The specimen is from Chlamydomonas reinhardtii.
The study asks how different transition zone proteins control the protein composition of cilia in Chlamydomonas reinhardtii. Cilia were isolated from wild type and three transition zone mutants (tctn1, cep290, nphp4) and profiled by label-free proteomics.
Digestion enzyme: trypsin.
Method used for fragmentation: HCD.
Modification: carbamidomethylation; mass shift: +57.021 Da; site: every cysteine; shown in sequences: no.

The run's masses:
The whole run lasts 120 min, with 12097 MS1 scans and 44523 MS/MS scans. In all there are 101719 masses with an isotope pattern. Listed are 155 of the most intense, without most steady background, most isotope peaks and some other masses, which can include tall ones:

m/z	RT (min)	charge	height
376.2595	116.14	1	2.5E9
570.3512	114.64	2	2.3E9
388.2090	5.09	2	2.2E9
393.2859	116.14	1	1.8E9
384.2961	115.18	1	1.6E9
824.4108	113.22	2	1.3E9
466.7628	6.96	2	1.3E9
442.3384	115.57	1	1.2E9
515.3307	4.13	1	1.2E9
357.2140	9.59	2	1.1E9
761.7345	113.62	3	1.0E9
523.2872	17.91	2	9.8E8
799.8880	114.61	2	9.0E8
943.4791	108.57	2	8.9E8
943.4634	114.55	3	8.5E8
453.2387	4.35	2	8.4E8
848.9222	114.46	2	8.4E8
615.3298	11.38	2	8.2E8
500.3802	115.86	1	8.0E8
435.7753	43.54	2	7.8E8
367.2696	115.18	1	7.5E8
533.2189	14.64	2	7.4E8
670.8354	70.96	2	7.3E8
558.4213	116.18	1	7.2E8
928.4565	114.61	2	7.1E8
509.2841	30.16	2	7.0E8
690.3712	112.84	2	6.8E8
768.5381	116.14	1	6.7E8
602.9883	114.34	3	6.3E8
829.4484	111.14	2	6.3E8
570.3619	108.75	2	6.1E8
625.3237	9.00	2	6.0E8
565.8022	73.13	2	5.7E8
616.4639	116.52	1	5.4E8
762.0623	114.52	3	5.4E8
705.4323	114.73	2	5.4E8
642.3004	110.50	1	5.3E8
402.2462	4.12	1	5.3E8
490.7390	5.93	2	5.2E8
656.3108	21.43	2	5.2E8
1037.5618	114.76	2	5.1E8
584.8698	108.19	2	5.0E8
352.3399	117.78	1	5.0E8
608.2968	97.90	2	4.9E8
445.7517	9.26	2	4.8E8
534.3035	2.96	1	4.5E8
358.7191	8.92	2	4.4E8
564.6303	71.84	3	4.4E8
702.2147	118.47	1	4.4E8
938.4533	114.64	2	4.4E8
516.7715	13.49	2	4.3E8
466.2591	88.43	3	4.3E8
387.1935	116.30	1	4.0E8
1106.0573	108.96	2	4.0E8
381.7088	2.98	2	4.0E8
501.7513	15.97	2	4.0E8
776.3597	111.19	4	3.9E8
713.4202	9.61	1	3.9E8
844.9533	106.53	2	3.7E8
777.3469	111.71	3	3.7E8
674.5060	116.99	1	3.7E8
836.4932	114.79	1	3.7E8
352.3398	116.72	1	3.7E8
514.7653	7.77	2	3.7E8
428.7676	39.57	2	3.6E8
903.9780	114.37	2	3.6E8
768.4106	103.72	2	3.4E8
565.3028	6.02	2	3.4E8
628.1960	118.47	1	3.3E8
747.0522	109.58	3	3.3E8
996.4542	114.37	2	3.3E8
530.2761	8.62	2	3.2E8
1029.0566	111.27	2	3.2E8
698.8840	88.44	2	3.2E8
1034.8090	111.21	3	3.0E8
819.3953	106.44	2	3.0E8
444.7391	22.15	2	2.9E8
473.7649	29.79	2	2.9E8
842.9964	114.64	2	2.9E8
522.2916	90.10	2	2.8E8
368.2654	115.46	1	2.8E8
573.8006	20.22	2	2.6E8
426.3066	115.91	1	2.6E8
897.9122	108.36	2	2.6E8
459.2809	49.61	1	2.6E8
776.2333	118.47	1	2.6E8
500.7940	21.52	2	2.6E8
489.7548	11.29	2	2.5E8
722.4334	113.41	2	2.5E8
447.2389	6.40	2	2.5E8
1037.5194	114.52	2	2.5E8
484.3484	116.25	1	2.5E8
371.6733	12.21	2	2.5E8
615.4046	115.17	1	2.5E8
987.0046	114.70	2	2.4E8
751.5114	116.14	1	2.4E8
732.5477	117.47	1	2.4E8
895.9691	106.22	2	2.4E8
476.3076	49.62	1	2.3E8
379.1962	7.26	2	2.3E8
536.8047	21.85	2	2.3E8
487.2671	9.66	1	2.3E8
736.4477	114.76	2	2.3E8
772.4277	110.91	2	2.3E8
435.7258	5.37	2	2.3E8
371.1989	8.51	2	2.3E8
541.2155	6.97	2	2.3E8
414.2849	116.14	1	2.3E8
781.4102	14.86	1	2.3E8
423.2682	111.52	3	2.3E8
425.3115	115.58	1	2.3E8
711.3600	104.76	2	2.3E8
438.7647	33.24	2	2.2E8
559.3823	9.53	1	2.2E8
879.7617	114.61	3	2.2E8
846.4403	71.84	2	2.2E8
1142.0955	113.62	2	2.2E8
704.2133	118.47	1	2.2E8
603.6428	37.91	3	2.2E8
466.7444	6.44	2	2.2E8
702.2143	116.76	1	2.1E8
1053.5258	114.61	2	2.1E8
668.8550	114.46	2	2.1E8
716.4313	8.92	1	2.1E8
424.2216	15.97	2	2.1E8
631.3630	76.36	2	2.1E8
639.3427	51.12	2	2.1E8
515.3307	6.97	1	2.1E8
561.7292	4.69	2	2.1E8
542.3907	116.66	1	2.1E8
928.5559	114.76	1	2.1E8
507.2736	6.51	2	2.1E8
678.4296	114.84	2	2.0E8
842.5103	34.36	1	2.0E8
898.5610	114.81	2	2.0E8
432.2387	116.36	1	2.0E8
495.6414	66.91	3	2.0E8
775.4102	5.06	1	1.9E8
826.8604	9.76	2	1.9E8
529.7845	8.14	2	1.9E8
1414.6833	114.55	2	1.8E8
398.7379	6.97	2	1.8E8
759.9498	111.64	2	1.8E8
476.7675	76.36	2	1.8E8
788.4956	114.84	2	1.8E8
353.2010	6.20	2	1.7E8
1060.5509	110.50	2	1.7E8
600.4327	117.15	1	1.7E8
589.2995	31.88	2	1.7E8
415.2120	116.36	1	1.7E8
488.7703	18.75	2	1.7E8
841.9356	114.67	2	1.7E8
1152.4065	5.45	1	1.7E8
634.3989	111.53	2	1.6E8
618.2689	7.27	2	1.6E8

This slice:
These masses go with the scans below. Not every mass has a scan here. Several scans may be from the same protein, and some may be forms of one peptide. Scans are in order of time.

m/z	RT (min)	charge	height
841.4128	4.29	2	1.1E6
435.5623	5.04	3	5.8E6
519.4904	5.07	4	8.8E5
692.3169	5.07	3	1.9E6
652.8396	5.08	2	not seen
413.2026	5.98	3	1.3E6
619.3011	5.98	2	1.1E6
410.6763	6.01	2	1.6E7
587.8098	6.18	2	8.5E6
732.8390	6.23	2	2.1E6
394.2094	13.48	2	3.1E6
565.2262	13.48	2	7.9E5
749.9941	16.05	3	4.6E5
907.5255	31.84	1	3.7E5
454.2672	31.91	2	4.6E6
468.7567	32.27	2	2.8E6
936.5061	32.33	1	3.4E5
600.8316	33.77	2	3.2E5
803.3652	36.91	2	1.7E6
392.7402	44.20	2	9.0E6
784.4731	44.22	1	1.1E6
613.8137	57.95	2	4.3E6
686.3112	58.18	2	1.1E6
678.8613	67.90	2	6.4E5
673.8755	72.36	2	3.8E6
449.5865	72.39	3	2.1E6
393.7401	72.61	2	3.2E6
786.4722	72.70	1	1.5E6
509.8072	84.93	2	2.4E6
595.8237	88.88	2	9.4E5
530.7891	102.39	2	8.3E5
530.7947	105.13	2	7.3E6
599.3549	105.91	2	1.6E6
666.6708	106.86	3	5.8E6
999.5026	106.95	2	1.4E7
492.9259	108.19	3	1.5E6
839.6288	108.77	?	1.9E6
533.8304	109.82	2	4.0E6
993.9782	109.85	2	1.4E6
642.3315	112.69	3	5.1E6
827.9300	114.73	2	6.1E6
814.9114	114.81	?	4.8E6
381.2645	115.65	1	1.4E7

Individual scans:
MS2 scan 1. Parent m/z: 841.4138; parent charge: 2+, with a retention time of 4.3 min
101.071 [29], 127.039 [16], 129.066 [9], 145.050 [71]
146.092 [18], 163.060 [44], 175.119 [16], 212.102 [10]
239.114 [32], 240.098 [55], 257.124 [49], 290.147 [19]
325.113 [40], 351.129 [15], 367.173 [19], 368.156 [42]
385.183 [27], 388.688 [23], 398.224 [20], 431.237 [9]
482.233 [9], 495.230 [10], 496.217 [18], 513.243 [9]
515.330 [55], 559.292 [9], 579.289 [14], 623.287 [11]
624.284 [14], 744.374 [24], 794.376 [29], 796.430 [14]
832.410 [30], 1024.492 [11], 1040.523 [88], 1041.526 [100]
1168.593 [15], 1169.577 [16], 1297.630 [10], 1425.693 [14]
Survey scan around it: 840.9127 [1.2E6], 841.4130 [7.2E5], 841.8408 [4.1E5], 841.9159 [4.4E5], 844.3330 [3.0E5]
Assignments: y1+ +R = 175.119 | y3+ +QQ = 431.237 | y4+ +Q = 559.292 | y6+ +GQ = 744.374 | y9+ +PAQ = 1040.523 | b2+ +QQ = 257.124 | b3+ +Q = 385.183 | b4+ +Q = 513.243 | b2-H2O+ = 239.114 | b2-NH3+ = 240.098 | b3-H2O+ = 367.173 | b3-NH3+ = 368.156 | b4-H2O+ = 495.230 | b4-NH3+ = 496.217 | b5-H2O+ = 623.287 | a1+ = 101.071 | int QQQP = 482.233 | y9+ iso1 = 1041.526
Interpretation: QQQQQPAQGQQQQR with an M+1 precursor - 0.98

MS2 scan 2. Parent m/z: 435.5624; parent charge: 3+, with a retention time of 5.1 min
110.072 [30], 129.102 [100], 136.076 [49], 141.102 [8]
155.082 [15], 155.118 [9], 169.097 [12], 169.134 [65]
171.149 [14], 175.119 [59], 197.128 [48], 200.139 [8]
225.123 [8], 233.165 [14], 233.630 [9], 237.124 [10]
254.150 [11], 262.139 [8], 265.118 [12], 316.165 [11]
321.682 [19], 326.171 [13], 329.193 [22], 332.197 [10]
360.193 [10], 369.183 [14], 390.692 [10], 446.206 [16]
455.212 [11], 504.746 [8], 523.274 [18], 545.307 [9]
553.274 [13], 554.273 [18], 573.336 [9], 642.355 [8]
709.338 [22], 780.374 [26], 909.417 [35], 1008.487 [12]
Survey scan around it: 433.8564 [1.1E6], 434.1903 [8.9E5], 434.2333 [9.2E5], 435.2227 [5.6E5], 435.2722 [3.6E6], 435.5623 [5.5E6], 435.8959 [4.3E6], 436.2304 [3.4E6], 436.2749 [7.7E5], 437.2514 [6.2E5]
Assignments: y1+ +R = 175.119 | y3+ +GP = 329.193 | y4++ +H = 233.630 | y5+ +G = 523.274 | y5++ = 262.139 | y7+ +GE = 709.338 | y8+ +A = 780.374 | y8++ = 390.692 | y9+ +E = 909.417 | y9++ = 455.212 | y10+ +V = 1008.487 | y10++ = 504.746 | y11++ +P = 553.274 | y11+++ = 369.183 | b2+ +KA = 200.139 | y9-H2O++ = 446.206 | b5-H2O++ = 254.150 | int PVE = 326.171 | imm. H = 110.072
Interpretation: KAPVEAGEGHGPR - 0.99

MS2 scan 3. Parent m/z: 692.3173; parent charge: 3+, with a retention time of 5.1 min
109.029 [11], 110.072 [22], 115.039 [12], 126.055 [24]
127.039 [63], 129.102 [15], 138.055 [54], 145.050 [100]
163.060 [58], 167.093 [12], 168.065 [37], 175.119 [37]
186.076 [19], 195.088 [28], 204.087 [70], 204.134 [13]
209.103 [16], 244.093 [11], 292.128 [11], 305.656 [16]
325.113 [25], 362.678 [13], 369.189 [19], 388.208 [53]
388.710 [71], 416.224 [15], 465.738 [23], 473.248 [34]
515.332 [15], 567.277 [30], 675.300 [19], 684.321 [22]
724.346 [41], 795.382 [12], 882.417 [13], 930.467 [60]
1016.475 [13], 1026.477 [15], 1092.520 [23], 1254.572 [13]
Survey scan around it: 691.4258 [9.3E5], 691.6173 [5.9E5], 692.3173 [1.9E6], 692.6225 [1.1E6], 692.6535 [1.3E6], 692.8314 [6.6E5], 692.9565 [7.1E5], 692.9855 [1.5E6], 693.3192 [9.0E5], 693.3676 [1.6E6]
Assignments: y1+ +R = 175.119 | y4+ +PGS = 416.224 | y5+ +G = 473.248 | y6++ +H = 305.656 | y8+ +GG = 724.346 | y8++ = 362.678 | y9+ +A = 795.382 | y10+ +S = 882.417 | y12+ +GS = 1026.477 | b3+ +AGD = 244.093 | imm. H = 110.072
Interpretation: AGDQQQHAAAAGSSAGGHGPGSR - 0.90

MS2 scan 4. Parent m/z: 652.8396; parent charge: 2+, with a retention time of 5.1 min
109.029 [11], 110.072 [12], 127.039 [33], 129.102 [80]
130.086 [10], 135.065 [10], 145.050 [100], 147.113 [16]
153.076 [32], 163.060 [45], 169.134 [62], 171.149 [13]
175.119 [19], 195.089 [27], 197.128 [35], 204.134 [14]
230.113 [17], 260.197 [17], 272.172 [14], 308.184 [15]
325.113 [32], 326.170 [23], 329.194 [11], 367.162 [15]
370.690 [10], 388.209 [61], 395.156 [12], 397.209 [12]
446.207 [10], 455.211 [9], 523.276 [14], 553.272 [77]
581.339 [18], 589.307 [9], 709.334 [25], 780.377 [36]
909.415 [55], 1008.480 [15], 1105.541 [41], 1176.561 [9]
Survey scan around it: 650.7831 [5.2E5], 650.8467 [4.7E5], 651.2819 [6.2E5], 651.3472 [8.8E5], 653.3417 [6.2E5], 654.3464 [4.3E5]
Same neutral mass as scan 2, in a different charge state and at about the same time. Recurring here: scan 2's y3+, y5+, y7+, y8+, y9+, y9++, y10+ and y11++.
Assignments: y1+ +R = 175.119 | y2+ +P = 272.172 | y3+ +G = 329.194 | y5+ +GH = 523.276 | y7+ +GE = 709.334 | y8+ +A = 780.377 | y9+ +E = 909.415 | y9++ = 455.211 | y10+ +V = 1008.480 | y11+ +P = 1105.541 | y11++ = 553.272 | y12+ +A = 1176.561 | y9-H2O++ = 446.207 | int PVE = 326.170 | int APVE = 397.209 | imm. H = 110.072
Interpretation: KAPVEAGEGHGPR - 0.99

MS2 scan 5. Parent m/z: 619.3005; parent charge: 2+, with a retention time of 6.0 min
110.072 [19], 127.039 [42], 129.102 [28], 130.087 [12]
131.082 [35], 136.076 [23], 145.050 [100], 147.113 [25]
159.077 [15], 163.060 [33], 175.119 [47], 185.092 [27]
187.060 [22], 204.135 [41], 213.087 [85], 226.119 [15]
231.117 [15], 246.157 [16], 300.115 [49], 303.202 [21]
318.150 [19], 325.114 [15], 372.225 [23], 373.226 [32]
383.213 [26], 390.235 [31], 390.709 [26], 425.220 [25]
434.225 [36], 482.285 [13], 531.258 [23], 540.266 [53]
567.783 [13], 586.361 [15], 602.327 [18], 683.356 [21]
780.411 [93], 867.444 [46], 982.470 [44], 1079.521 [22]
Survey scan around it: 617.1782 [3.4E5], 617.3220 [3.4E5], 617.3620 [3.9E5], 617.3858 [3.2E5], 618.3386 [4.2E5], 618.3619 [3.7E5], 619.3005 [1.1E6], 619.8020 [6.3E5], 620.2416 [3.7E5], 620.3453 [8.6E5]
Assignments: y1+ +R = 175.119 | y2+ +A = 246.157 | y3+ +H = 383.213 | y4+ +V = 482.285 | y6+ +SN = 683.356 | y7+ +P = 780.411 | y7++ = 390.709 | y8+ +S = 867.444 | y8++ = 434.225 | y9+ +D = 982.470 | y10+ +P = 1079.521 | y10++ = 540.266 | b2+ +SA = 159.077 | y8-H2O++ = 425.220 | y10-H2O++ = 531.258 | a2+ = 131.082 | int SP = 185.092 | int PD = 213.087 | imm. H = 110.072
Interpretation: SAPDSPSNVHAR - 0.99

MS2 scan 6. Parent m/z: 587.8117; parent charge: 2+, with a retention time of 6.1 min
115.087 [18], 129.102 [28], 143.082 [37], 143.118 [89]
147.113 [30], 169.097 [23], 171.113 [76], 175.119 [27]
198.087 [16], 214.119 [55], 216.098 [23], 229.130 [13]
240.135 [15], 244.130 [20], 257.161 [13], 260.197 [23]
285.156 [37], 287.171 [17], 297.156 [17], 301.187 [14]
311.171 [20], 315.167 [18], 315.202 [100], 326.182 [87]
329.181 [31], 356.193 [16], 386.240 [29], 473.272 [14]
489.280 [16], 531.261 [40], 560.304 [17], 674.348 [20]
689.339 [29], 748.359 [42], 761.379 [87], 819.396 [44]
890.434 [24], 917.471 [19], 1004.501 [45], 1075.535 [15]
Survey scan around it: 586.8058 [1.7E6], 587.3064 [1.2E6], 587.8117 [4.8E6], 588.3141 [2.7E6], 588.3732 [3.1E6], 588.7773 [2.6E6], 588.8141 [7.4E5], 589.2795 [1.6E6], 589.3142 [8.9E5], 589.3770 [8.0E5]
Assignments: y1+ +K = 147.113 | y3+ +PA = 315.202 | y4+ +A = 386.240 | y5+ +S = 473.272 | y6+ +S = 560.304 | y7+ +N = 674.348 | y8+ +S = 761.379 | y10+ +GV = 917.471 | y11+ +S = 1004.501 | y12+ +A = 1075.535 | b2+ +VA = 171.113 | b4+ +SG = 315.167 | y1-H2O+ = 129.102 | b3-H2O+ = 240.135 | b4-H2O+ = 297.156 | a2+ = 143.118 | a4+ = 287.171 | int AP = 169.097 | int ASG-H2O = 198.087 | int ASG = 216.098 | int SGV = 244.130
Interpretation: VASGVSNSSAPAK - 0.90

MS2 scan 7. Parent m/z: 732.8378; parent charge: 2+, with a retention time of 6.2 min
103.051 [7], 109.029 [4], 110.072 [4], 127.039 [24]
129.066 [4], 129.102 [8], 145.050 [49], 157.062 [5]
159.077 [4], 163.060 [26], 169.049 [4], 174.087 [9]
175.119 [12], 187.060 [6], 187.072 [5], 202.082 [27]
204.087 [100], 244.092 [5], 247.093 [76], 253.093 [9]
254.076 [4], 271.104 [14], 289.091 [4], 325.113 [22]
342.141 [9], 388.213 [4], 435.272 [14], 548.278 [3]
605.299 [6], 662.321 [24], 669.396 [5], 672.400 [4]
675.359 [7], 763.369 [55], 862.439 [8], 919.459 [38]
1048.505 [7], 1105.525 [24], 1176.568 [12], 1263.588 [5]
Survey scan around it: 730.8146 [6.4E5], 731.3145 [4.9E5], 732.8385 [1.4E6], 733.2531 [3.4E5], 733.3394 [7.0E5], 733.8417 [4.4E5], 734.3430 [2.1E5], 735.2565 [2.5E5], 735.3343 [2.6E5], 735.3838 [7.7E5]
Assignments: y1+ +R = 175.119 | y6+ = 548.278 | y7+ +G = 605.299 | y8+ +G = 662.321 | y9+ +T = 763.369 | y10+ +V = 862.439 | y11+ +G = 919.459 | y12+ +E = 1048.505 | y13+ +G = 1105.525 | y14+ +A = 1176.568 | y15+ +S = 1263.588 | b2+ +NS = 202.082 | b3-H2O+ = 271.104 | b4-H2O+ = 342.141 | a2+ = 174.087 | int GEG = 244.092
Interpretation: NSSAGEGVTGGGGATSR - 0.99

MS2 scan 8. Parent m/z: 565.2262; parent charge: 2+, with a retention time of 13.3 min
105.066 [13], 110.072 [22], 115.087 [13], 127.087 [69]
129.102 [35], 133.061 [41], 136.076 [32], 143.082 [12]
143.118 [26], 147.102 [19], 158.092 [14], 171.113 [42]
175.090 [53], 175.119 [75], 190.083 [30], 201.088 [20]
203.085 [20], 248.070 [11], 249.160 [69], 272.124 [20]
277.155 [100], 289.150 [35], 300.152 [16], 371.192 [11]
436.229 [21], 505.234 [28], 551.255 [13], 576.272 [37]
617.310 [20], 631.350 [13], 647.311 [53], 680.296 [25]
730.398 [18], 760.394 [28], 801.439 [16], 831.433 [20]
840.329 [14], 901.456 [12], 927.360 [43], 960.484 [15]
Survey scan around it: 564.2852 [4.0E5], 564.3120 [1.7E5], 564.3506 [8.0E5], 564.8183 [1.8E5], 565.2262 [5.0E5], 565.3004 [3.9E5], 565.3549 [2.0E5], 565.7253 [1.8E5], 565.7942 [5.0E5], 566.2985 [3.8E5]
Assignments: y1+ +R = 175.119 | y3+ +FN = 436.229 | y4+ +D = 551.255 | y5+ +E = 680.296 | y6+ +C = 840.329 | y7+ +S = 927.360 | b2+ +AM = 203.085 | y1-NH3+ = 158.092 | a2+ = 175.090
Interpretation: AMSCEDFNR - 0.99

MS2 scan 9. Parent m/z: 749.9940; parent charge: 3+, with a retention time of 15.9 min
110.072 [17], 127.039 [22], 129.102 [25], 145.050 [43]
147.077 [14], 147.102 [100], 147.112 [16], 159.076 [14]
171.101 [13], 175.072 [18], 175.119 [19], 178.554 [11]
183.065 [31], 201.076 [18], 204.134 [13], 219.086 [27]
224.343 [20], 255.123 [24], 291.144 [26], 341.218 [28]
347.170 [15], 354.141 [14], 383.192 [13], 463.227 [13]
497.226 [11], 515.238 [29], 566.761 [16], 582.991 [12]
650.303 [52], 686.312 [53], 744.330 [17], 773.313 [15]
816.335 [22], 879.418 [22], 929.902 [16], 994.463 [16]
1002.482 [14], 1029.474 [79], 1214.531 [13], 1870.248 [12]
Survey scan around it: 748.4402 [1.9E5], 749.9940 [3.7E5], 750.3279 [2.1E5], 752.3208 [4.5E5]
Assignments: y1+ +R = 175.119 | y5+ = 463.227 | y8+ +SGH = 744.330 | y11+ +PST = 1029.474 | y11++ = 515.238 | y13+ +NA = 1214.531 | y18++ = 816.335 | y21++ +GGL = 929.902 | b2+ +SS = 175.072 | a2+ = 147.077 | imm. H = 110.072
Interpretation: SSGSAGGLGGGMDNAPSTSGHGSSGR - 0.90

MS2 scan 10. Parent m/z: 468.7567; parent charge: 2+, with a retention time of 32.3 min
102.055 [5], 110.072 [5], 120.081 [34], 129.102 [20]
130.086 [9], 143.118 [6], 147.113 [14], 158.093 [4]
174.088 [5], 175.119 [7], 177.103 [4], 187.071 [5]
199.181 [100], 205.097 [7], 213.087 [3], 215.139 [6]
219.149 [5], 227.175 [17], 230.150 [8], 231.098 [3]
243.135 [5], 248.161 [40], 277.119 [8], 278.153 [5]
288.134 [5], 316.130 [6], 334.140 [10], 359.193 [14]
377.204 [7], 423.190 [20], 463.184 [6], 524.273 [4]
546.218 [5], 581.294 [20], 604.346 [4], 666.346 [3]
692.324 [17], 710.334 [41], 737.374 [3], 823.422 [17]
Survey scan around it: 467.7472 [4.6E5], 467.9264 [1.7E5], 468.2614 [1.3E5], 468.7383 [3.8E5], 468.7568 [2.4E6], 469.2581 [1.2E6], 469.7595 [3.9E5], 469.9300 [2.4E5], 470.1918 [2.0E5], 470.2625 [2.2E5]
Assignments: y1+ +K = 147.113 | y2+ +T = 248.161 | y3+ +E = 377.204 | y4+ +F = 524.273 | y5+ +G = 581.294 | y6+ +E = 710.334 | y7+ +I = 823.422 | b2+ +II = 227.175 | y1-H2O+ = 129.102 | y1-NH3+ = 130.086 | y2-H2O+ = 230.150 | y3-H2O+ = 359.193 | y6-H2O+ = 692.324 | a2+ = 199.181 | int GF-CO = 177.103 | int EG = 187.071 | int GF = 205.097 | int ET-H2O = 213.087 | int IE-CO = 215.139 | int ET = 231.098 | int IE = 243.135 | int FE = 277.119 | int EGF-H2O = 316.130 | int EGF = 334.140 | int EGFE = 463.184 | imm. E = 102.055 | imm. F = 120.081
Interpretation: IIEGFETK - 0.99

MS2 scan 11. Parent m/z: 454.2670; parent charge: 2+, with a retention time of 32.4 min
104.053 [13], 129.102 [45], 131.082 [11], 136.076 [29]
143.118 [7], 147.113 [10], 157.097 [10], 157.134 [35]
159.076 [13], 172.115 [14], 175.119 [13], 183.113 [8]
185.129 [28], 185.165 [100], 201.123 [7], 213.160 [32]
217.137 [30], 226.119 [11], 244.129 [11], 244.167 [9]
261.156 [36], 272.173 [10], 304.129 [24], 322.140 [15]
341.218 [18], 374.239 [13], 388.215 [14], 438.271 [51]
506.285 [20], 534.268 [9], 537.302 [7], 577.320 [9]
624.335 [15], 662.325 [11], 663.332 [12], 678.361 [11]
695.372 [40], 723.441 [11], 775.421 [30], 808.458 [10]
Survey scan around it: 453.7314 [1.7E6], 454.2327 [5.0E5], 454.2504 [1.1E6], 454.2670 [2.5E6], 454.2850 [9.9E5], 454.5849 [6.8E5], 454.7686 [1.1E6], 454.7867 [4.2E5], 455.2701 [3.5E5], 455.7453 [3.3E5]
Assignments: y1+ +K = 147.113 | y2+ +N = 261.156 | y3+ +L = 374.239 | y4+ +Y = 537.302 | y5+ +S = 624.335 | y6+ +A = 695.372 | y7+ +L = 808.458 | b2+ +VL = 213.160 | y1-H2O+ = 129.102 | y2-NH3+ = 244.129 | a2+ = 185.165 | int ASY-H2O = 304.129 | int ASY = 322.140 | imm. Y = 136.076
Interpretation: VLASYLNK - 0.99

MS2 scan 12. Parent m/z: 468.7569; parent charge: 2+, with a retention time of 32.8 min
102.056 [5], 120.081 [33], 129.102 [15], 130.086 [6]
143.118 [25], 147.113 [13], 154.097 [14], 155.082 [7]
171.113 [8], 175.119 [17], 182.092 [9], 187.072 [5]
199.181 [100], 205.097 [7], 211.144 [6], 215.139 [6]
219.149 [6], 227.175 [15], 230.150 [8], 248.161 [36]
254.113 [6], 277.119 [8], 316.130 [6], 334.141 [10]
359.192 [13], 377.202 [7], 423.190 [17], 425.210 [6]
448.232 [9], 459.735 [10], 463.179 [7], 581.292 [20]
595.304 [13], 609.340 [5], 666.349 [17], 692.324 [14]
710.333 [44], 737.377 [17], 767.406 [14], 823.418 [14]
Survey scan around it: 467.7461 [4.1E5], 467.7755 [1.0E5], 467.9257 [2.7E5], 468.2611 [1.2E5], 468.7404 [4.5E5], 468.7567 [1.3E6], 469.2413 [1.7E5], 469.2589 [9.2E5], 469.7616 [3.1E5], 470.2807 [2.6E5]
Same precursor as scan 10. The peaks in common include scan 10's b2+, y1+, y2+, y3+, y5+, y6+ and y7+.
Assignments: y1+ +K = 147.113 | y2+ +T = 248.161 | y3+ +E = 377.202 | y5+ +GF = 581.292 | y6+ +E = 710.333 | y7+ +I = 823.418 | b2+ +II = 227.175 | y1-H2O+ = 129.102 | y1-NH3+ = 130.086 | y2-H2O+ = 230.150 | y3-H2O+ = 359.192 | y6-H2O+ = 692.324 | a2+ = 199.181 | int EG = 187.072 | int GF = 205.097 | int FE = 277.119 | int EGF-H2O = 316.130 | int EGF = 334.141 | int EGFE = 463.179 | imm. E = 102.056 | imm. F = 120.081
Interpretation: IIEGFETK - 0.99

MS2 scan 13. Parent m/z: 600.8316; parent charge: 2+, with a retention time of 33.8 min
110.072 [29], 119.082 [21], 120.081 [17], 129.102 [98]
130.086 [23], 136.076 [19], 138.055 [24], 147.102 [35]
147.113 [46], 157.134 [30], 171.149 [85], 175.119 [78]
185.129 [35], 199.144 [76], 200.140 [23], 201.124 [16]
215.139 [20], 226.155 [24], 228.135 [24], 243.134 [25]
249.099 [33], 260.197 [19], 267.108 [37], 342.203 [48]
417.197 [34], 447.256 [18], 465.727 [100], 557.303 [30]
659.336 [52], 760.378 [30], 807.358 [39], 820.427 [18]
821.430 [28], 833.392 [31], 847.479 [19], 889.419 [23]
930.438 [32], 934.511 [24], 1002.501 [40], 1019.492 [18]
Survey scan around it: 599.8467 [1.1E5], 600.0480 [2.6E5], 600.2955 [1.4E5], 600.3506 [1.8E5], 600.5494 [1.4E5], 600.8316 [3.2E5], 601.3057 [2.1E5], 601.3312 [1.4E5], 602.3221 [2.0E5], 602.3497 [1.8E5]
Assignments: y1+ +K = 147.113 | y5+ = 447.256 | y7+ +PD = 659.336 | y8+ +T = 760.378 | y9+ +E = 889.419 | y10+ +L = 1002.501 | b2+ +VV = 199.144 | y1-H2O+ = 129.102 | y1-NH3+ = 130.086 | y2-H2O+ = 200.140 | y2-NH3+ = 201.124 | a2+ = 171.149 | int VLE = 342.203
Interpretation: VVLETPDSAAAK - 0.99

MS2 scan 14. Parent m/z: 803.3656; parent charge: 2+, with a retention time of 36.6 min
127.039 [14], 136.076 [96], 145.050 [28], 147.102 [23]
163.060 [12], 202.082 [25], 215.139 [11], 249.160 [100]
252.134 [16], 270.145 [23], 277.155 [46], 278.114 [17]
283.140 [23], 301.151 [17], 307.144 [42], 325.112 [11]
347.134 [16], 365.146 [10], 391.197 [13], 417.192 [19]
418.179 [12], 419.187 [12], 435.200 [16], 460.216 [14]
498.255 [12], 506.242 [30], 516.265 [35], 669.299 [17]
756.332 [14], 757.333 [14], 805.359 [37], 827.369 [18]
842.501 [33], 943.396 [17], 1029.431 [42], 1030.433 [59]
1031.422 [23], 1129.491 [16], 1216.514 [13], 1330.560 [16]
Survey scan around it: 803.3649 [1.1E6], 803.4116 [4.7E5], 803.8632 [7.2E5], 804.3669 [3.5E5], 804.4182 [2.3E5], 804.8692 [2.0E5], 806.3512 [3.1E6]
Assignments: y2+ +CK = 307.144 | y3+ +Q = 435.200 | y4+ +A = 506.242 | y5+ +Y = 669.299 | y6+ +S = 756.332 | y7+ +A = 827.369 | y9+ +SD = 1029.431 | b2+ +LY = 277.155 | b3+ +N = 391.197 | y3-H2O+ = 417.192 | y3-NH3+ = 418.179 | b4-H2O+ = 460.216 | a2+ = 249.160 | int NS = 202.082 | int YN = 278.114 | int NSV-H2O = 283.140 | int NSV = 301.151 | int YNS-H2O = 347.134 | int YNS = 365.146 | imm. Y = 136.076
Interpretation: LYNSVSDASYAQCK - 0.99

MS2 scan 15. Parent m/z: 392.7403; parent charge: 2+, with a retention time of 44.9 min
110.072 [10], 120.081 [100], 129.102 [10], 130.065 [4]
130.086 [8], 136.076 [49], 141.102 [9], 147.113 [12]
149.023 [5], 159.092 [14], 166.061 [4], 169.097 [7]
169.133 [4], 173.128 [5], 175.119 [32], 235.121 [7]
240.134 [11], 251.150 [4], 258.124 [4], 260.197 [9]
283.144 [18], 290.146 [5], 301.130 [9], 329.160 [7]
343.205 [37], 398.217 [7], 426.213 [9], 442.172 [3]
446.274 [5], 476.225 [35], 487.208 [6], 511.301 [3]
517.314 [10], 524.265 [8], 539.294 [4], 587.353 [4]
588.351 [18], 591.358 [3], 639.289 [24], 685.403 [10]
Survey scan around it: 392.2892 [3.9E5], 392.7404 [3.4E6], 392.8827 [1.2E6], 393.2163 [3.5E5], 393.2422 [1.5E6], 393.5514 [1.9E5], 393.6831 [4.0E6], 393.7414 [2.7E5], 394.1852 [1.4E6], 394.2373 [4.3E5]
Assignments: y1+ +K = 147.113 | y2+ +L = 260.197 | y3+ +W = 446.274 | y4+ +A = 517.314 | y5+ +A = 588.351 | y6+ +P = 685.403 | y6++ = 343.205 | y1-H2O+ = 129.102 | y1-NH3+ = 130.086 | a2+ = 169.133 | int PAA = 240.134 | int AAW = 329.160 | int PAAW = 426.213 | int PAAWL = 539.294 | imm. W = 159.092
Interpretation: VPAAWLK - 0.99

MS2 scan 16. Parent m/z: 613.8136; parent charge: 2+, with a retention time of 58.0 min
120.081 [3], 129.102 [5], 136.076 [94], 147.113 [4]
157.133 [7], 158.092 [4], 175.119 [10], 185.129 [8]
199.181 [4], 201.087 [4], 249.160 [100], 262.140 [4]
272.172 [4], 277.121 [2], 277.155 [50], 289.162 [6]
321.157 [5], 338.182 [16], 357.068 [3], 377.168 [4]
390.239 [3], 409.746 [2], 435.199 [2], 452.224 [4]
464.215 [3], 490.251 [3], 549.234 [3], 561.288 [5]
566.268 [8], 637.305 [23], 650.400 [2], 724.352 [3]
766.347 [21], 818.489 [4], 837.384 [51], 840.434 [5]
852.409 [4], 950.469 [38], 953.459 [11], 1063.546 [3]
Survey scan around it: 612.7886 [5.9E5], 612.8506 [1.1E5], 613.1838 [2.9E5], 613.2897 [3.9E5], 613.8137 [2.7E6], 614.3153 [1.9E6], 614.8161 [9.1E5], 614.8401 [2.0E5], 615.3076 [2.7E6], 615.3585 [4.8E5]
Assignments: y1+ +R = 175.119 | y3+ +GG = 289.162 | y4+ +Y = 452.224 | y5+ +N = 566.268 | y6+ +A = 637.305 | y7+ +E = 766.347 | y8+ +A = 837.384 | y9+ +I = 950.469 | y10+ +L = 1063.546 | b2+ +YL = 277.155 | b3+ +I = 390.239 | y1-NH3+ = 158.092 | y4-NH3+ = 435.199 | a2+ = 249.160 | int IA-CO = 157.133 | int IA = 185.129 | int AE = 201.087 | imm. Y = 136.076
Interpretation: YLIAEANYGGR - 0.99

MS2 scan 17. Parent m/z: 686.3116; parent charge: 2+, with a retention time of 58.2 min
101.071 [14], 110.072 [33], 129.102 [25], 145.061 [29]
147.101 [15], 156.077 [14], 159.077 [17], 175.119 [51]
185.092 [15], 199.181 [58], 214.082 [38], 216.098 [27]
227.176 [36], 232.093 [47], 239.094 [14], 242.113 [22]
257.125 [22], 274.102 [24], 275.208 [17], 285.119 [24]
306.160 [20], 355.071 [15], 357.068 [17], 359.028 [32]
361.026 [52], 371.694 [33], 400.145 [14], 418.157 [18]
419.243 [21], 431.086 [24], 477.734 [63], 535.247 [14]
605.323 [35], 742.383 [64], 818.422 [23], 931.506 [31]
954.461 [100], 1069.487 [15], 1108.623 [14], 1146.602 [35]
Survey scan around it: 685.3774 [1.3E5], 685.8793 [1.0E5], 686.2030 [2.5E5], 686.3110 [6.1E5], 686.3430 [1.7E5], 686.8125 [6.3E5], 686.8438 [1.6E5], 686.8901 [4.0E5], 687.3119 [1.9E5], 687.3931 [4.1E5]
Assignments: y1+ +R = 175.119 | y2+ +M = 306.160 | y3+ +I = 419.243 | y4+ +W = 605.323 | y5+ +H = 742.383 | y7+ +PD = 954.461 | y7++ = 477.734 | y8+ +D = 1069.487 | y8++ = 535.247 | b2+ +SG = 145.061 | b3+ +S = 232.093 | b5+ +AD = 418.157 | b3-H2O+ = 214.082 | b4-H2O+ = 285.119 | b5-H2O+ = 400.145 | int SA = 159.077 | int GSA = 216.098 | int SAD = 274.102 | imm. H = 110.072
Interpretation: SGSADPDHWIMR - 0.99

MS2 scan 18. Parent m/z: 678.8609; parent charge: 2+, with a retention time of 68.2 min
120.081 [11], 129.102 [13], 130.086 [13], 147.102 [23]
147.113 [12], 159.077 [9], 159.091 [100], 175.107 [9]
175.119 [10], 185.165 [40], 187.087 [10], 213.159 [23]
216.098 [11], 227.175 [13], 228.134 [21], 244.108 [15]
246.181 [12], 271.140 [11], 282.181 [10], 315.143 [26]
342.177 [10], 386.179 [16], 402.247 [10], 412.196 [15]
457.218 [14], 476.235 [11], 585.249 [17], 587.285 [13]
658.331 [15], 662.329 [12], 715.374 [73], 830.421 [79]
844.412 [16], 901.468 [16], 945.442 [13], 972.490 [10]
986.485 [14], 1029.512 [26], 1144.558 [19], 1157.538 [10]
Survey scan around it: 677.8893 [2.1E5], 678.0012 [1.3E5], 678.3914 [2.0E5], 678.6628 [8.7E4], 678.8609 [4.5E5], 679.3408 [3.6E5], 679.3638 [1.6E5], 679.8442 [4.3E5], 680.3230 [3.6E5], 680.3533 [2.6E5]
Assignments: y1+ +R = 175.119 | y3+ +NL = 402.247 | y6+ +PTD = 715.374 | y9+ +GVD = 986.485 | y11+ +SA = 1144.558 | b2+ +VL = 213.159 | b3-H2O+ = 282.181 | a2+ = 185.165 | int SAG = 216.098 | int AGV = 228.134
Interpretation: VLSAGVDPTDNLR - 0.85

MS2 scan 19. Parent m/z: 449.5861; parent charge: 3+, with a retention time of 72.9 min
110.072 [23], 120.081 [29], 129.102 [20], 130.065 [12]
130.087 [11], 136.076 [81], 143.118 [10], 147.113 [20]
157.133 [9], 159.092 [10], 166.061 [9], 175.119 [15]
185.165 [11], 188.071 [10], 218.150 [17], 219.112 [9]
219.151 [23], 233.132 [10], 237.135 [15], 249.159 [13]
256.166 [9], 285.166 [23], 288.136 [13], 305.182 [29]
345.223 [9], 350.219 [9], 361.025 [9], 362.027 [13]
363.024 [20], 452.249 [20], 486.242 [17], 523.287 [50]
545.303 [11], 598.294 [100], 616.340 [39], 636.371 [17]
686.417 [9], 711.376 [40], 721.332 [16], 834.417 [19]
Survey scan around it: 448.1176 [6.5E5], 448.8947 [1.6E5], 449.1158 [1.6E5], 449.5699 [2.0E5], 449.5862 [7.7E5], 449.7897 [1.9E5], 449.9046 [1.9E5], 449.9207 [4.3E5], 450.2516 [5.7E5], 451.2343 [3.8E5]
Assignments: y1+ +K = 147.113 | y2+ +A = 218.150 | y3+ +S = 305.182 | y4+ +F = 452.249 | y5+ +A = 523.287 | y6+ +I = 636.371 | b2+ +RQ = 285.166 | b5+ +PTD = 598.294 | b6+ +L = 711.376 | y1-H2O+ = 129.102 | y1-NH3+ = 130.087 | b4-H2O++ = 233.132 | int AF = 219.112 | imm. F = 120.081
Interpretation: RQPTDLIAFSAK - 0.99

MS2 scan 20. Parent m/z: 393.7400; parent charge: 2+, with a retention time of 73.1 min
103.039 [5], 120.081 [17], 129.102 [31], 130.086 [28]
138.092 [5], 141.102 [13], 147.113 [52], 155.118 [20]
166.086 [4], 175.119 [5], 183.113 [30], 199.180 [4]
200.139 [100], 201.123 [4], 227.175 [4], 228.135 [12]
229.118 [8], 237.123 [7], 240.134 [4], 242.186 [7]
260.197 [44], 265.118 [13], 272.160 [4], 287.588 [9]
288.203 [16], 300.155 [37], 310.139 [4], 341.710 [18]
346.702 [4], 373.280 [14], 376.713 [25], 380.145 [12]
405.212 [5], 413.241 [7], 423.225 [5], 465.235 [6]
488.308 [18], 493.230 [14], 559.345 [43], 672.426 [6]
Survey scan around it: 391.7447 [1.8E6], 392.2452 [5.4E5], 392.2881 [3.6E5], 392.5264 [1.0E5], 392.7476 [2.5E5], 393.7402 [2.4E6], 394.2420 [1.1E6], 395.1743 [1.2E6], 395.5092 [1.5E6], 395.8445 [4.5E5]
Assignments: y1+ +K = 147.113 | y2+ +L = 260.197 | y3+ +I = 373.280 | y4+ +D = 488.308 | y5+ +A = 559.345 | y6+ +L = 672.426 | b2+ +NL = 228.135 | y1-H2O+ = 129.102 | y1-NH3+ = 130.086 | y2-H2O+ = 242.186 | a2+ = 200.139 | int IL-CO = 199.180 | int DI-CO = 201.123 | int IL = 227.175 | int DI = 229.118 | int LAD = 300.155 | int LADI = 413.241
Interpretation: NLADILK - 0.99

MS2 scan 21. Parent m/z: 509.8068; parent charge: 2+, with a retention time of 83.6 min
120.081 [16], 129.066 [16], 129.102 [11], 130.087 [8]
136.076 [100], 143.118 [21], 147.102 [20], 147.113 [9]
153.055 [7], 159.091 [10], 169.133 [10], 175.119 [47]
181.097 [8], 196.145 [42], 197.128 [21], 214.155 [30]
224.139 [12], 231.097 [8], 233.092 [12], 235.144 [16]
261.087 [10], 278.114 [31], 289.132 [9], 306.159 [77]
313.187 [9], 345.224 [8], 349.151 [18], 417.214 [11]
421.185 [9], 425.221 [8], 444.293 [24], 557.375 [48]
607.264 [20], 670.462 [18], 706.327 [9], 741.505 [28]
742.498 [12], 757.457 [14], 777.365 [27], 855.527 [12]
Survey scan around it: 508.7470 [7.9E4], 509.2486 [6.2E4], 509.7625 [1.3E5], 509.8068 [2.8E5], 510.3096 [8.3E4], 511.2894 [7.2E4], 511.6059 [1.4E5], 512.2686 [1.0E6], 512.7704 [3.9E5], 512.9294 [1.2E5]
Assignments: y1+ +R = 175.119 | y3+ +AV = 345.224 | y4+ +V = 444.293 | y5+ +L = 557.375 | y6+ +L = 670.462 | y7+ +A = 741.505 | b2+ +YN = 278.114 | b3+ +A = 349.151 | b2-NH3+ = 261.087 | imm. Y = 136.076
Interpretation: YNALLVAVR - 0.99

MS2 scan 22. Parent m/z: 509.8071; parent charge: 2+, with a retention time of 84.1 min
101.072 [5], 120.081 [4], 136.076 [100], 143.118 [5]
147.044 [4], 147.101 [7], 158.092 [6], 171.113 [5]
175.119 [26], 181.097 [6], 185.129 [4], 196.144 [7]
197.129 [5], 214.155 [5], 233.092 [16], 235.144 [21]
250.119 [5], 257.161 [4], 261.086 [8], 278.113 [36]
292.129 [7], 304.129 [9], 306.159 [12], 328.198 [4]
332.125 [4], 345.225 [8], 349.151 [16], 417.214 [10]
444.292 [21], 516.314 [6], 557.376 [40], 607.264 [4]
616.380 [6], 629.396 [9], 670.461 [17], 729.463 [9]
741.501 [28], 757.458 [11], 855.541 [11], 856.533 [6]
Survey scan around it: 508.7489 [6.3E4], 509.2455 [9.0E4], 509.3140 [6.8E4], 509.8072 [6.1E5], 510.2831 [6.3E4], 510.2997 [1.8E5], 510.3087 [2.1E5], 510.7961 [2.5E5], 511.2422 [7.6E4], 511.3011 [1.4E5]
Same precursor as scan 21. The peaks in common include scan 21's b2+, b3+, y1+, y3+, y4+, y5+, y6+ and y7+.
Assignments: y1+ +R = 175.119 | y3+ +AV = 345.225 | y4+ +V = 444.292 | y5+ +L = 557.376 | y6+ +L = 670.461 | y7+ +A = 741.501 | y8+ +N = 855.541 | b2+ +YN = 278.113 | b3+ +A = 349.151 | y1-NH3+ = 158.092 | y2-NH3+ = 257.161 | y3-NH3+ = 328.198 | b2-NH3+ = 261.086 | b3-NH3+ = 332.125 | a2+ = 250.119 | int VA-CO = 143.118 | int VA = 171.113 | int AL = 185.129 | imm. Y = 136.076
Interpretation: YNALLVAVR - 0.99

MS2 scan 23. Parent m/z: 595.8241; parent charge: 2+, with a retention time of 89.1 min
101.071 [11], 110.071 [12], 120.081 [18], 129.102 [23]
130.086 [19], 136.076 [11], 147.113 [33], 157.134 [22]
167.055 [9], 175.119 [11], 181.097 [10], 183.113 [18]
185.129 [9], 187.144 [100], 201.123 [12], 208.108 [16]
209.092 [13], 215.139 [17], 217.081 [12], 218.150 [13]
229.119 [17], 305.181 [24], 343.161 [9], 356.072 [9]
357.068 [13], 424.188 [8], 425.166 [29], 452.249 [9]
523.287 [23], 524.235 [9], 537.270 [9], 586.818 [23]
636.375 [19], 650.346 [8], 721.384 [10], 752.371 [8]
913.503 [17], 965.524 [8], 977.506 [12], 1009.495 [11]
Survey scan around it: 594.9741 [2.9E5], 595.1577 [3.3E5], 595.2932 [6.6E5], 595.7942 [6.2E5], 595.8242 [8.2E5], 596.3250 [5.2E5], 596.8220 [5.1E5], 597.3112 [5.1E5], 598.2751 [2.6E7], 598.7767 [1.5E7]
Against scan 19, this peptide measures about 156.10 Da lighter. Shared peaks include scan 19's y1+, y2+, y3+, y4+, y5+ and y6+.
Assignments: y1+ +K = 147.113 | y2+ +A = 218.150 | y3+ +S = 305.181 | y4+ +F = 452.249 | y5+ +A = 523.287 | y6+ +I = 636.375 | y9+ +TDL = 965.524 | y1-H2O+ = 129.102 | y1-NH3+ = 130.086 | y2-NH3+ = 201.123 | b2-H2O+ = 208.108 | b2-NH3+ = 209.092 | b4-NH3+ = 425.166 | b5-H2O+ = 537.270 | b6-H2O+ = 650.346 | b7-H2O+ = 721.384 | a1+ = 101.071 | precursor-H2O++ = 586.818 | int IA-CO = 157.134 | int IA = 185.129 | int TD = 217.081 | int DL = 229.119 | imm. F = 120.081
Interpretation: QPTDLIAFSAK - 0.99

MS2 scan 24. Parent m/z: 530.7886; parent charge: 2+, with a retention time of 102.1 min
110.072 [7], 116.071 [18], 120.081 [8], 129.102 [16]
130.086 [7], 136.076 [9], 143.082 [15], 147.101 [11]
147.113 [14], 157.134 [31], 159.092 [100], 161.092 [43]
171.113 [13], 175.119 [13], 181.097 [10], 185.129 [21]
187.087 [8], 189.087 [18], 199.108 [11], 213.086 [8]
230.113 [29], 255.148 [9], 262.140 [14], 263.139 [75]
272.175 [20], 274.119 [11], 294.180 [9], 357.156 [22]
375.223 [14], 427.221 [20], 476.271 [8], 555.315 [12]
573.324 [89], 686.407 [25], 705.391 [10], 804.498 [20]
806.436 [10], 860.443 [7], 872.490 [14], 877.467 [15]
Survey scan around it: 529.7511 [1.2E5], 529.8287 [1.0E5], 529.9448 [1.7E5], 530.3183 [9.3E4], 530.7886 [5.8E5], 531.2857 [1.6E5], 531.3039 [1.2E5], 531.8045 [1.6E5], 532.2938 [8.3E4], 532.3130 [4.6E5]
Assignments: y1+ +K = 147.113 | y2+ +D = 262.140 | y3+ +L = 375.223 | y4+ +T = 476.271 | y5+ +P = 573.324 | y6+ +L = 686.407 | y7+ +W = 872.490 | b2+ +TS = 189.087 | y1-H2O+ = 129.102 | y1-NH3+ = 130.086 | y5-H2O+ = 555.315 | b3-H2O+ = 357.156 | a2+ = 161.092 | int PT-CO = 171.113 | int PT-H2O = 181.097 | int PT = 199.108 | int SW = 274.119 | int PTLD = 427.221 | imm. W = 159.092
Interpretation: TSWLPTLDK - 0.99

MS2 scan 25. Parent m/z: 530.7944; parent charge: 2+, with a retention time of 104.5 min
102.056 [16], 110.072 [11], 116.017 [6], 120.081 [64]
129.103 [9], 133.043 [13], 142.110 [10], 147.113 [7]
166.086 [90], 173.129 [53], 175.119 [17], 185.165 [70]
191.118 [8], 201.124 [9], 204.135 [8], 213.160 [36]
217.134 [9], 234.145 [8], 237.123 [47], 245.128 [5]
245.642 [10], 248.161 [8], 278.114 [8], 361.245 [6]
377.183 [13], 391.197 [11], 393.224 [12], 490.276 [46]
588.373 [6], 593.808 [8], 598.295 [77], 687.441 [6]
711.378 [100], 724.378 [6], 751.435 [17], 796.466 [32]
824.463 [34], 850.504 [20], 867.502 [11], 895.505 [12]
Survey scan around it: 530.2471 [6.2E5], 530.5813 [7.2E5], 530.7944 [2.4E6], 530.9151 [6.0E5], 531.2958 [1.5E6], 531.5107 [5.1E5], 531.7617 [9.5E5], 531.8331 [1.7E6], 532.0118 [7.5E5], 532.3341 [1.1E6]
Relative to scan 19, this peptide measures about 286.16 Da lighter. Shared peaks include scan 19's b5+ and b6+. Shifted by that mass: that scan's y4+ to 166.086 (y1+ here), y5+ to 237.123 (y2+ here).
Assignments: y1+ +F = 166.086 | y2+ +A = 237.123 | b5+ = 598.295 | b6+ +L = 711.378 | b7+ +I = 824.463 | b8+ +A = 895.505 | a7+ = 796.466 | a8+ = 867.502 | imm. F = 120.081
Interpretation: RQPTDLIAF - 0.98

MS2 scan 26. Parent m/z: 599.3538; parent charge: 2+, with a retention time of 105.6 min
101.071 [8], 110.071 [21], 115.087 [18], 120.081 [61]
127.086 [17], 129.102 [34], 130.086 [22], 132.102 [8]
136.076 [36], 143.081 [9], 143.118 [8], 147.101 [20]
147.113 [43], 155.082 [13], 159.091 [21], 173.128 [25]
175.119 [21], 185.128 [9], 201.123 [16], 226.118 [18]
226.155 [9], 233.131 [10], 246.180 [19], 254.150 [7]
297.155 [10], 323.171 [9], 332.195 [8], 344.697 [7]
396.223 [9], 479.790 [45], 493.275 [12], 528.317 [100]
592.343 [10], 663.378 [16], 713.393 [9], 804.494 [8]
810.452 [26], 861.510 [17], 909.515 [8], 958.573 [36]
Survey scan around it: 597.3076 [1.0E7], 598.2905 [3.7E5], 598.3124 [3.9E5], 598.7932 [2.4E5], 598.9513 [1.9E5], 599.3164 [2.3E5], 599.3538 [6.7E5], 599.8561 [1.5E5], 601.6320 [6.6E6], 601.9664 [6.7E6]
Assignments: y1+ +K = 147.113 | y2+ +V = 246.180 | y8+ = 804.494 | y9+ +G = 861.510 | y10+ +P = 958.573 | y10++ = 479.790 | y11++ +P = 528.317 | b2+ +AA = 143.081 | y1-H2O+ = 129.102 | y1-NH3+ = 130.086 | a2+ = 115.087 | int PG-CO = 127.086 | int PG = 155.082 | int PGA = 226.118 | int PGAA = 297.155 | int APPG = 323.171 | int PGAAV = 396.223 | int PPGAAV = 493.275 | imm. F = 120.081
Interpretation: AAPPGAAVVAFVK - 0.99

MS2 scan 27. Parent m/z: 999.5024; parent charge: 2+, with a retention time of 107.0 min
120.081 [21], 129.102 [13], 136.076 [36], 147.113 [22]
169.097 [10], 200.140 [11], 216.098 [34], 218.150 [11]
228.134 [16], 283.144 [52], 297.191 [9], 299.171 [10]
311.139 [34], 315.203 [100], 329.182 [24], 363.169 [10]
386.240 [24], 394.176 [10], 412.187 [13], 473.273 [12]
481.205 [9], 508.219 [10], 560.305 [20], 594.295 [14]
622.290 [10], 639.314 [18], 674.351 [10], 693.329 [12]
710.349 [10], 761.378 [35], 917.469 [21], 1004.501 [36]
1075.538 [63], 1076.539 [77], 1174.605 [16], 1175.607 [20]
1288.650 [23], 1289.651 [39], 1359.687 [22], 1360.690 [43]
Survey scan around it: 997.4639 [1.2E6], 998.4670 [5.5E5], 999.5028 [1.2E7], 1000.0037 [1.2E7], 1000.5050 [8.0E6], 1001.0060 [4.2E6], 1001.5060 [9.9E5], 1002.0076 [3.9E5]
Against scan 6, this peptide measures about 823.38 Da heavier. Shared peaks include that scan's y4+, y5+, y6+, y7+, y8+, y10+, y11+ and y12+.
Assignments: y1+ +K = 147.113 | y2+ +A = 218.150 | y3+ +P = 315.203 | y4+ +A = 386.240 | y5+ +S = 473.273 | y6+ +S = 560.305 | y7+ +N = 674.351 | y8+ +S = 761.378 | y10+ +GV = 917.469 | y11+ +S = 1004.501 | y12+ +A = 1075.538 | y13+ +V = 1174.605 | y14+ +N = 1288.650 | y15+ +A = 1359.687 | b2+ +YF = 311.139 | b3+ +T = 412.187 | b5+ +NL = 639.314 | b6+ +A = 710.349 | y1-H2O+ = 129.102 | y2-H2O+ = 200.140 | y3-H2O+ = 297.191 | b3-H2O+ = 394.176 | b4-H2O+ = 508.219 | b5-NH3+ = 622.290 | b6-NH3+ = 693.329 | a2+ = 283.144 | int AP = 169.097 | int TN = 216.098 | int NL = 228.134 | int NLA = 299.171 | int TNL = 329.182 | int FTN = 363.169 | imm. F = 120.081 | imm. Y = 136.076 | y12+ iso1 = 1076.539 | y13+ iso1 = 1175.607
Interpretation: YFTNLANVASGVSNSSAPAK - 0.99

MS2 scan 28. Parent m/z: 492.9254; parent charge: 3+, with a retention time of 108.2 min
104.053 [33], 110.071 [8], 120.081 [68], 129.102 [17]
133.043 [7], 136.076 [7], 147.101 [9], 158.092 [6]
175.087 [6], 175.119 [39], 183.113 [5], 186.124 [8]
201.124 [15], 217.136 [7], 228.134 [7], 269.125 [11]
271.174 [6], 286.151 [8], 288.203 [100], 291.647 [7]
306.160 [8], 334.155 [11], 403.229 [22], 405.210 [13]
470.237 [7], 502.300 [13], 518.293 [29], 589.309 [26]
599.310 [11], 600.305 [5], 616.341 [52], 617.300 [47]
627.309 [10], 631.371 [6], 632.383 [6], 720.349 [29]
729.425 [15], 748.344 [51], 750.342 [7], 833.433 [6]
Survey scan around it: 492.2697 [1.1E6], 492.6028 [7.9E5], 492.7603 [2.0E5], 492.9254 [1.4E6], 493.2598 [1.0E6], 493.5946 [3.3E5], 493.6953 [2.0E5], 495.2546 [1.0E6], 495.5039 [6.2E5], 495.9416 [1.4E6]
Assignments: y1+ +R = 175.119 | y2+ +L = 288.203 | y3+ +D = 403.229 | y4+ +V = 502.300 | y5+ +N = 616.341 | y6+ +I = 729.425 | b2+ +ER = 286.151 | b4+ +PS = 470.237 | b5+ +F = 617.300 | b6+ +M = 748.344 | y1-NH3+ = 158.092 | y2-NH3+ = 271.174 | y5-NH3+ = 599.310 | b2-NH3+ = 269.125 | a5+ = 589.309 | a6+ = 720.349 | int IN = 228.134 | imm. M = 104.053 | imm. F = 120.081
Interpretation: ERPSFMINVDLR - 0.99

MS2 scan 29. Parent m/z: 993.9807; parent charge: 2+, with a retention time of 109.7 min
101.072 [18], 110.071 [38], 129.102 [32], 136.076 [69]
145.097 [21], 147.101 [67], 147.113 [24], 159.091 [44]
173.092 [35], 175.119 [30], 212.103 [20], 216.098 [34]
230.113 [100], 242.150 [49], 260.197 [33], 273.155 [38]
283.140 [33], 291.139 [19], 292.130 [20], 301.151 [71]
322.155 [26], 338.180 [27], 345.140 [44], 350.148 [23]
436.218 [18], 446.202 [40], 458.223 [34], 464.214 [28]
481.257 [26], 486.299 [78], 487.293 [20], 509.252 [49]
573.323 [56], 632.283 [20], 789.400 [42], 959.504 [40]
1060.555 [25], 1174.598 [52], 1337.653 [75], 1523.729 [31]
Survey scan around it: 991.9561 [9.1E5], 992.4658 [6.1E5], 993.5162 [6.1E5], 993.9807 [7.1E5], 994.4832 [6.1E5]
Assignments: y1+ +K = 147.113 | y2+ +L = 260.197 | y4+ +PE = 486.299 | y5+ +S = 573.323 | y7+ +SE = 789.400 | y9+ +GL = 959.504 | y10+ +T = 1060.555 | y11+ +N = 1174.598 | y12+ +Y = 1337.653 | y13+ +W = 1523.729 | b2+ +TA = 173.092 | b3+ +G = 230.113 | b4+ +A = 301.151 | b5+ +Y = 464.214 | y1-H2O+ = 129.102 | b3-H2O+ = 212.103 | b4-H2O+ = 283.140 | b5-H2O+ = 446.202 | b6-H2O+ = 632.283 | a2+ = 145.097 | a4+ = 273.155 | a5+ = 436.218 | int NT = 216.098 | int GAY = 292.130 | int YW-CO = 322.155 | int YW = 350.148 | imm. Y = 136.076 | imm. W = 159.091
Interpretation: TAGAYWYNTGLSESPELK - 0.99

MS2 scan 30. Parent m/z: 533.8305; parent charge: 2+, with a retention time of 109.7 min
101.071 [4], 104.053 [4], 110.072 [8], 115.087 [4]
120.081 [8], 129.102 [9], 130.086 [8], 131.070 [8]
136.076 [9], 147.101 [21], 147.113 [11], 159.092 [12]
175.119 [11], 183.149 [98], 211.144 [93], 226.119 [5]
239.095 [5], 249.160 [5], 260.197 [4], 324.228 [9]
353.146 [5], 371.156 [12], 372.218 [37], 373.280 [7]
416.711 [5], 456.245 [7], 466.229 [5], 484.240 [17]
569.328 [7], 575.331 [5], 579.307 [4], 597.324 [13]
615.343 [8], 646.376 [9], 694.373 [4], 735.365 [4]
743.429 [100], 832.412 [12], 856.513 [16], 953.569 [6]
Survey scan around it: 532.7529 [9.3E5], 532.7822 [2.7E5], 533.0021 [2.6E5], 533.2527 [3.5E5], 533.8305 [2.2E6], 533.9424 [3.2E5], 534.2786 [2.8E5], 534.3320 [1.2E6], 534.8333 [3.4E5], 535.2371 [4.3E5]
Assignments: y1+ +K = 147.113 | y2+ +L = 260.197 | y3+ +L = 373.280 | y6+ +GSE = 646.376 | y7+ +P = 743.429 | y7++ = 372.218 | y8+ +L = 856.513 | y9+ +P = 953.569 | b2+ +LP = 211.144 | b3+ +L = 324.228 | b7+ = 694.373 | y1-H2O+ = 129.102 | y1-NH3+ = 130.086 | a2+ = 183.149 | int PGSE = 371.156 | int PGSEL = 484.240 | int PGSELL = 597.324
Interpretation: LPLPGSELLK - 0.99

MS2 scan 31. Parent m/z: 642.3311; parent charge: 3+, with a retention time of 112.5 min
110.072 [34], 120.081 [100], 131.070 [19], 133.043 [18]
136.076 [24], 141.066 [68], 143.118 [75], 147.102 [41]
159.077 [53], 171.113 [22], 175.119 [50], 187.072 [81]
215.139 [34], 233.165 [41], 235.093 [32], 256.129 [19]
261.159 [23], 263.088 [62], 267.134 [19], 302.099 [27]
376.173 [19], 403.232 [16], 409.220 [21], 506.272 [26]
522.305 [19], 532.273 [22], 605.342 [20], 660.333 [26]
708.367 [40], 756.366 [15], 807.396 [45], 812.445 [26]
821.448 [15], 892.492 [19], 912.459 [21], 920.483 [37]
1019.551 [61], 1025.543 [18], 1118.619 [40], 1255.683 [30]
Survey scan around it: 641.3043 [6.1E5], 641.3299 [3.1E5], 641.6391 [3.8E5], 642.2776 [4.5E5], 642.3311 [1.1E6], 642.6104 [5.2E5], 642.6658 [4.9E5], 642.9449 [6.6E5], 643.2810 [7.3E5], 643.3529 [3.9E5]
Assignments: y1+ +R = 175.119 | y3+ +VE = 403.232 | y4+ +E = 532.273 | y5+ +Q = 660.333 | y6+ +F = 807.396 | y7+ +L = 920.483 | y8+ +V = 1019.551 | y9+ +V = 1118.619 | y10+ +H = 1255.683 | y14++ = 812.445 | b2+ +AD = 187.072 | b3+ +D = 302.099 | a2+ = 159.077 | int LF-CO = 233.165 | int PSA = 256.129 | int LF = 261.159 | int SALH = 409.220 | int PSALH = 506.272 | int PSALHV = 605.342 | imm. H = 110.072 | imm. F = 120.081
Interpretation: ADDPSALHVVLFQEVER - 0.99

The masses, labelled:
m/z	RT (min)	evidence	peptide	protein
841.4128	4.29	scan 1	QQQQQPAQGQQQQR with an M+1 precursor	Uncharacterized protein (A0A2K3DXS8)
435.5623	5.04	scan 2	KAPVEAGEGHGPR	HECT-type E3 ubiquitin transferase (A0A2K3D6D9)
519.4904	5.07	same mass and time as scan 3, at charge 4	AGDQQQHAAAAGSSAGGHGPGSR	HECT-type E3 ubiquitin transferase (A0A2K3D6D9)
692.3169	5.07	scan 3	AGDQQQHAAAAGSSAGGHGPGSR	HECT-type E3 ubiquitin transferase (A0A2K3D6D9)
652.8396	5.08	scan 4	KAPVEAGEGHGPR	HECT-type E3 ubiquitin transferase (A0A2K3D6D9)
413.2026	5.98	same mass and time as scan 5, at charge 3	SAPDSPSNVHAR	Uncharacterized protein (A0A2K3DXS8)
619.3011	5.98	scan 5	SAPDSPSNVHAR	Uncharacterized protein (A0A2K3DXS8)
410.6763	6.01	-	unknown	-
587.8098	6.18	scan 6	VASGVSNSSAPAK	PF25
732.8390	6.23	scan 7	NSSAGEGVTGGGGATSR	Uncharacterized protein (A0A2K3DXS8)
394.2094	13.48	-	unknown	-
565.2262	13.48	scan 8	AMSCEDFNR	PF25
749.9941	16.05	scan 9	SSGSAGGLGGGMDNAPSTSGHGSSGR	Uncharacterized protein (A0A2K3DXS8)
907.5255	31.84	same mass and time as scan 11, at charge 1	VLASYLNK	DHC10
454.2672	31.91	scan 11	VLASYLNK	DHC10
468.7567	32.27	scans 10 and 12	IIEGFETK	DHC10
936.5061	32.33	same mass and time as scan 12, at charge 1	IIEGFETK	DHC10
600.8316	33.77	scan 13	VVLETPDSAAAK	HECT-type E3 ubiquitin transferase (A0A2K3D6D9)
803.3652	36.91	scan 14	LYNSVSDASYAQCK	DHC10
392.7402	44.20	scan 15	VPAAWLK	DHC10
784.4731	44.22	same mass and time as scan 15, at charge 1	VPAAWLK	DHC10
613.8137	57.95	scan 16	YLIAEANYGGR	DHC10
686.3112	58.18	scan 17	SGSADPDHWIMR	DHC10
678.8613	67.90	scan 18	VLSAGVDPTDNLR	DHC10
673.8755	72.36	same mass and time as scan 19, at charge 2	RQPTDLIAFSAK	PF25
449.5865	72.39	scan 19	RQPTDLIAFSAK	PF25
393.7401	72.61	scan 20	NLADILK	PF25
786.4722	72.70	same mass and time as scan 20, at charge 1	NLADILK	PF25
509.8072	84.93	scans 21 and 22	YNALLVAVR	DHC10
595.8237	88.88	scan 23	QPTDLIAFSAK	PF25
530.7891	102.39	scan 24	TSWLPTLDK	DHC10
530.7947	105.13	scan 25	RQPTDLIAF	PF25
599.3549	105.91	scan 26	AAPPGAAVVAFVK	HECT-type E3 ubiquitin transferase (A0A2K3D6D9)
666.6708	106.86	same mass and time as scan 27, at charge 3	YFTNLANVASGVSNSSAPAK	PF25
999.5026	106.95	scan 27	YFTNLANVASGVSNSSAPAK	PF25
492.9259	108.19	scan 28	ERPSFMINVDLR	DHC10
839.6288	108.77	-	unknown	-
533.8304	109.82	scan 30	LPLPGSELLK	HECT-type E3 ubiquitin transferase (A0A2K3D6D9)
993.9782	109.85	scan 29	TAGAYWYNTGLSESPELK	HECT-type E3 ubiquitin transferase (A0A2K3D6D9)
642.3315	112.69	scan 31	ADDPSALHVVLFQEVER	DHC10
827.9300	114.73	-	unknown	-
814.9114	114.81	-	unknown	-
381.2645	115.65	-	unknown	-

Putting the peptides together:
- Scans 1, 5, 7 and 9: 4 peptides of Uncharacterized protein (CHLRE_03g181100v5, A0A2K3DXS8). These scans cover residues 222-247, 310-323, 451-467 and 591-602 of its 896 residues.
- Scans 2, 3, 4, 13, 26, 29 and 30: 6 peptides of HECT-type E3 ubiquitin transferase (CHLRE_12g548100v5, A0A2K3D6D9). These scans cover residues 71-83, 264-275, 373-385, 413-435, 444-461 and 678-687 of its 965 residues.
- Scans 6, 8, 19, 20, 23, 25 and 27: 7 peptides of Radial spoke protein 11 (PF25, Q27YU3). These scans cover residues 17-23, 32-63 and 124-132 of its 204 residues.
- Scans 10, 11, 12, 14, 15, 16, 17, 18, 21, 22, 24, 28 and 31: 11 peptides of Dynein-1-beta heavy chain, flagellar inner arm I1 complex (DHC10, Q9MBF8). These scans cover residues 3926-3938, 3986-4002, 4046-4059, 4124-4134, 4143-4150, 4266-4291, 4323-4329 and 4480-4503 of its 4513 residues.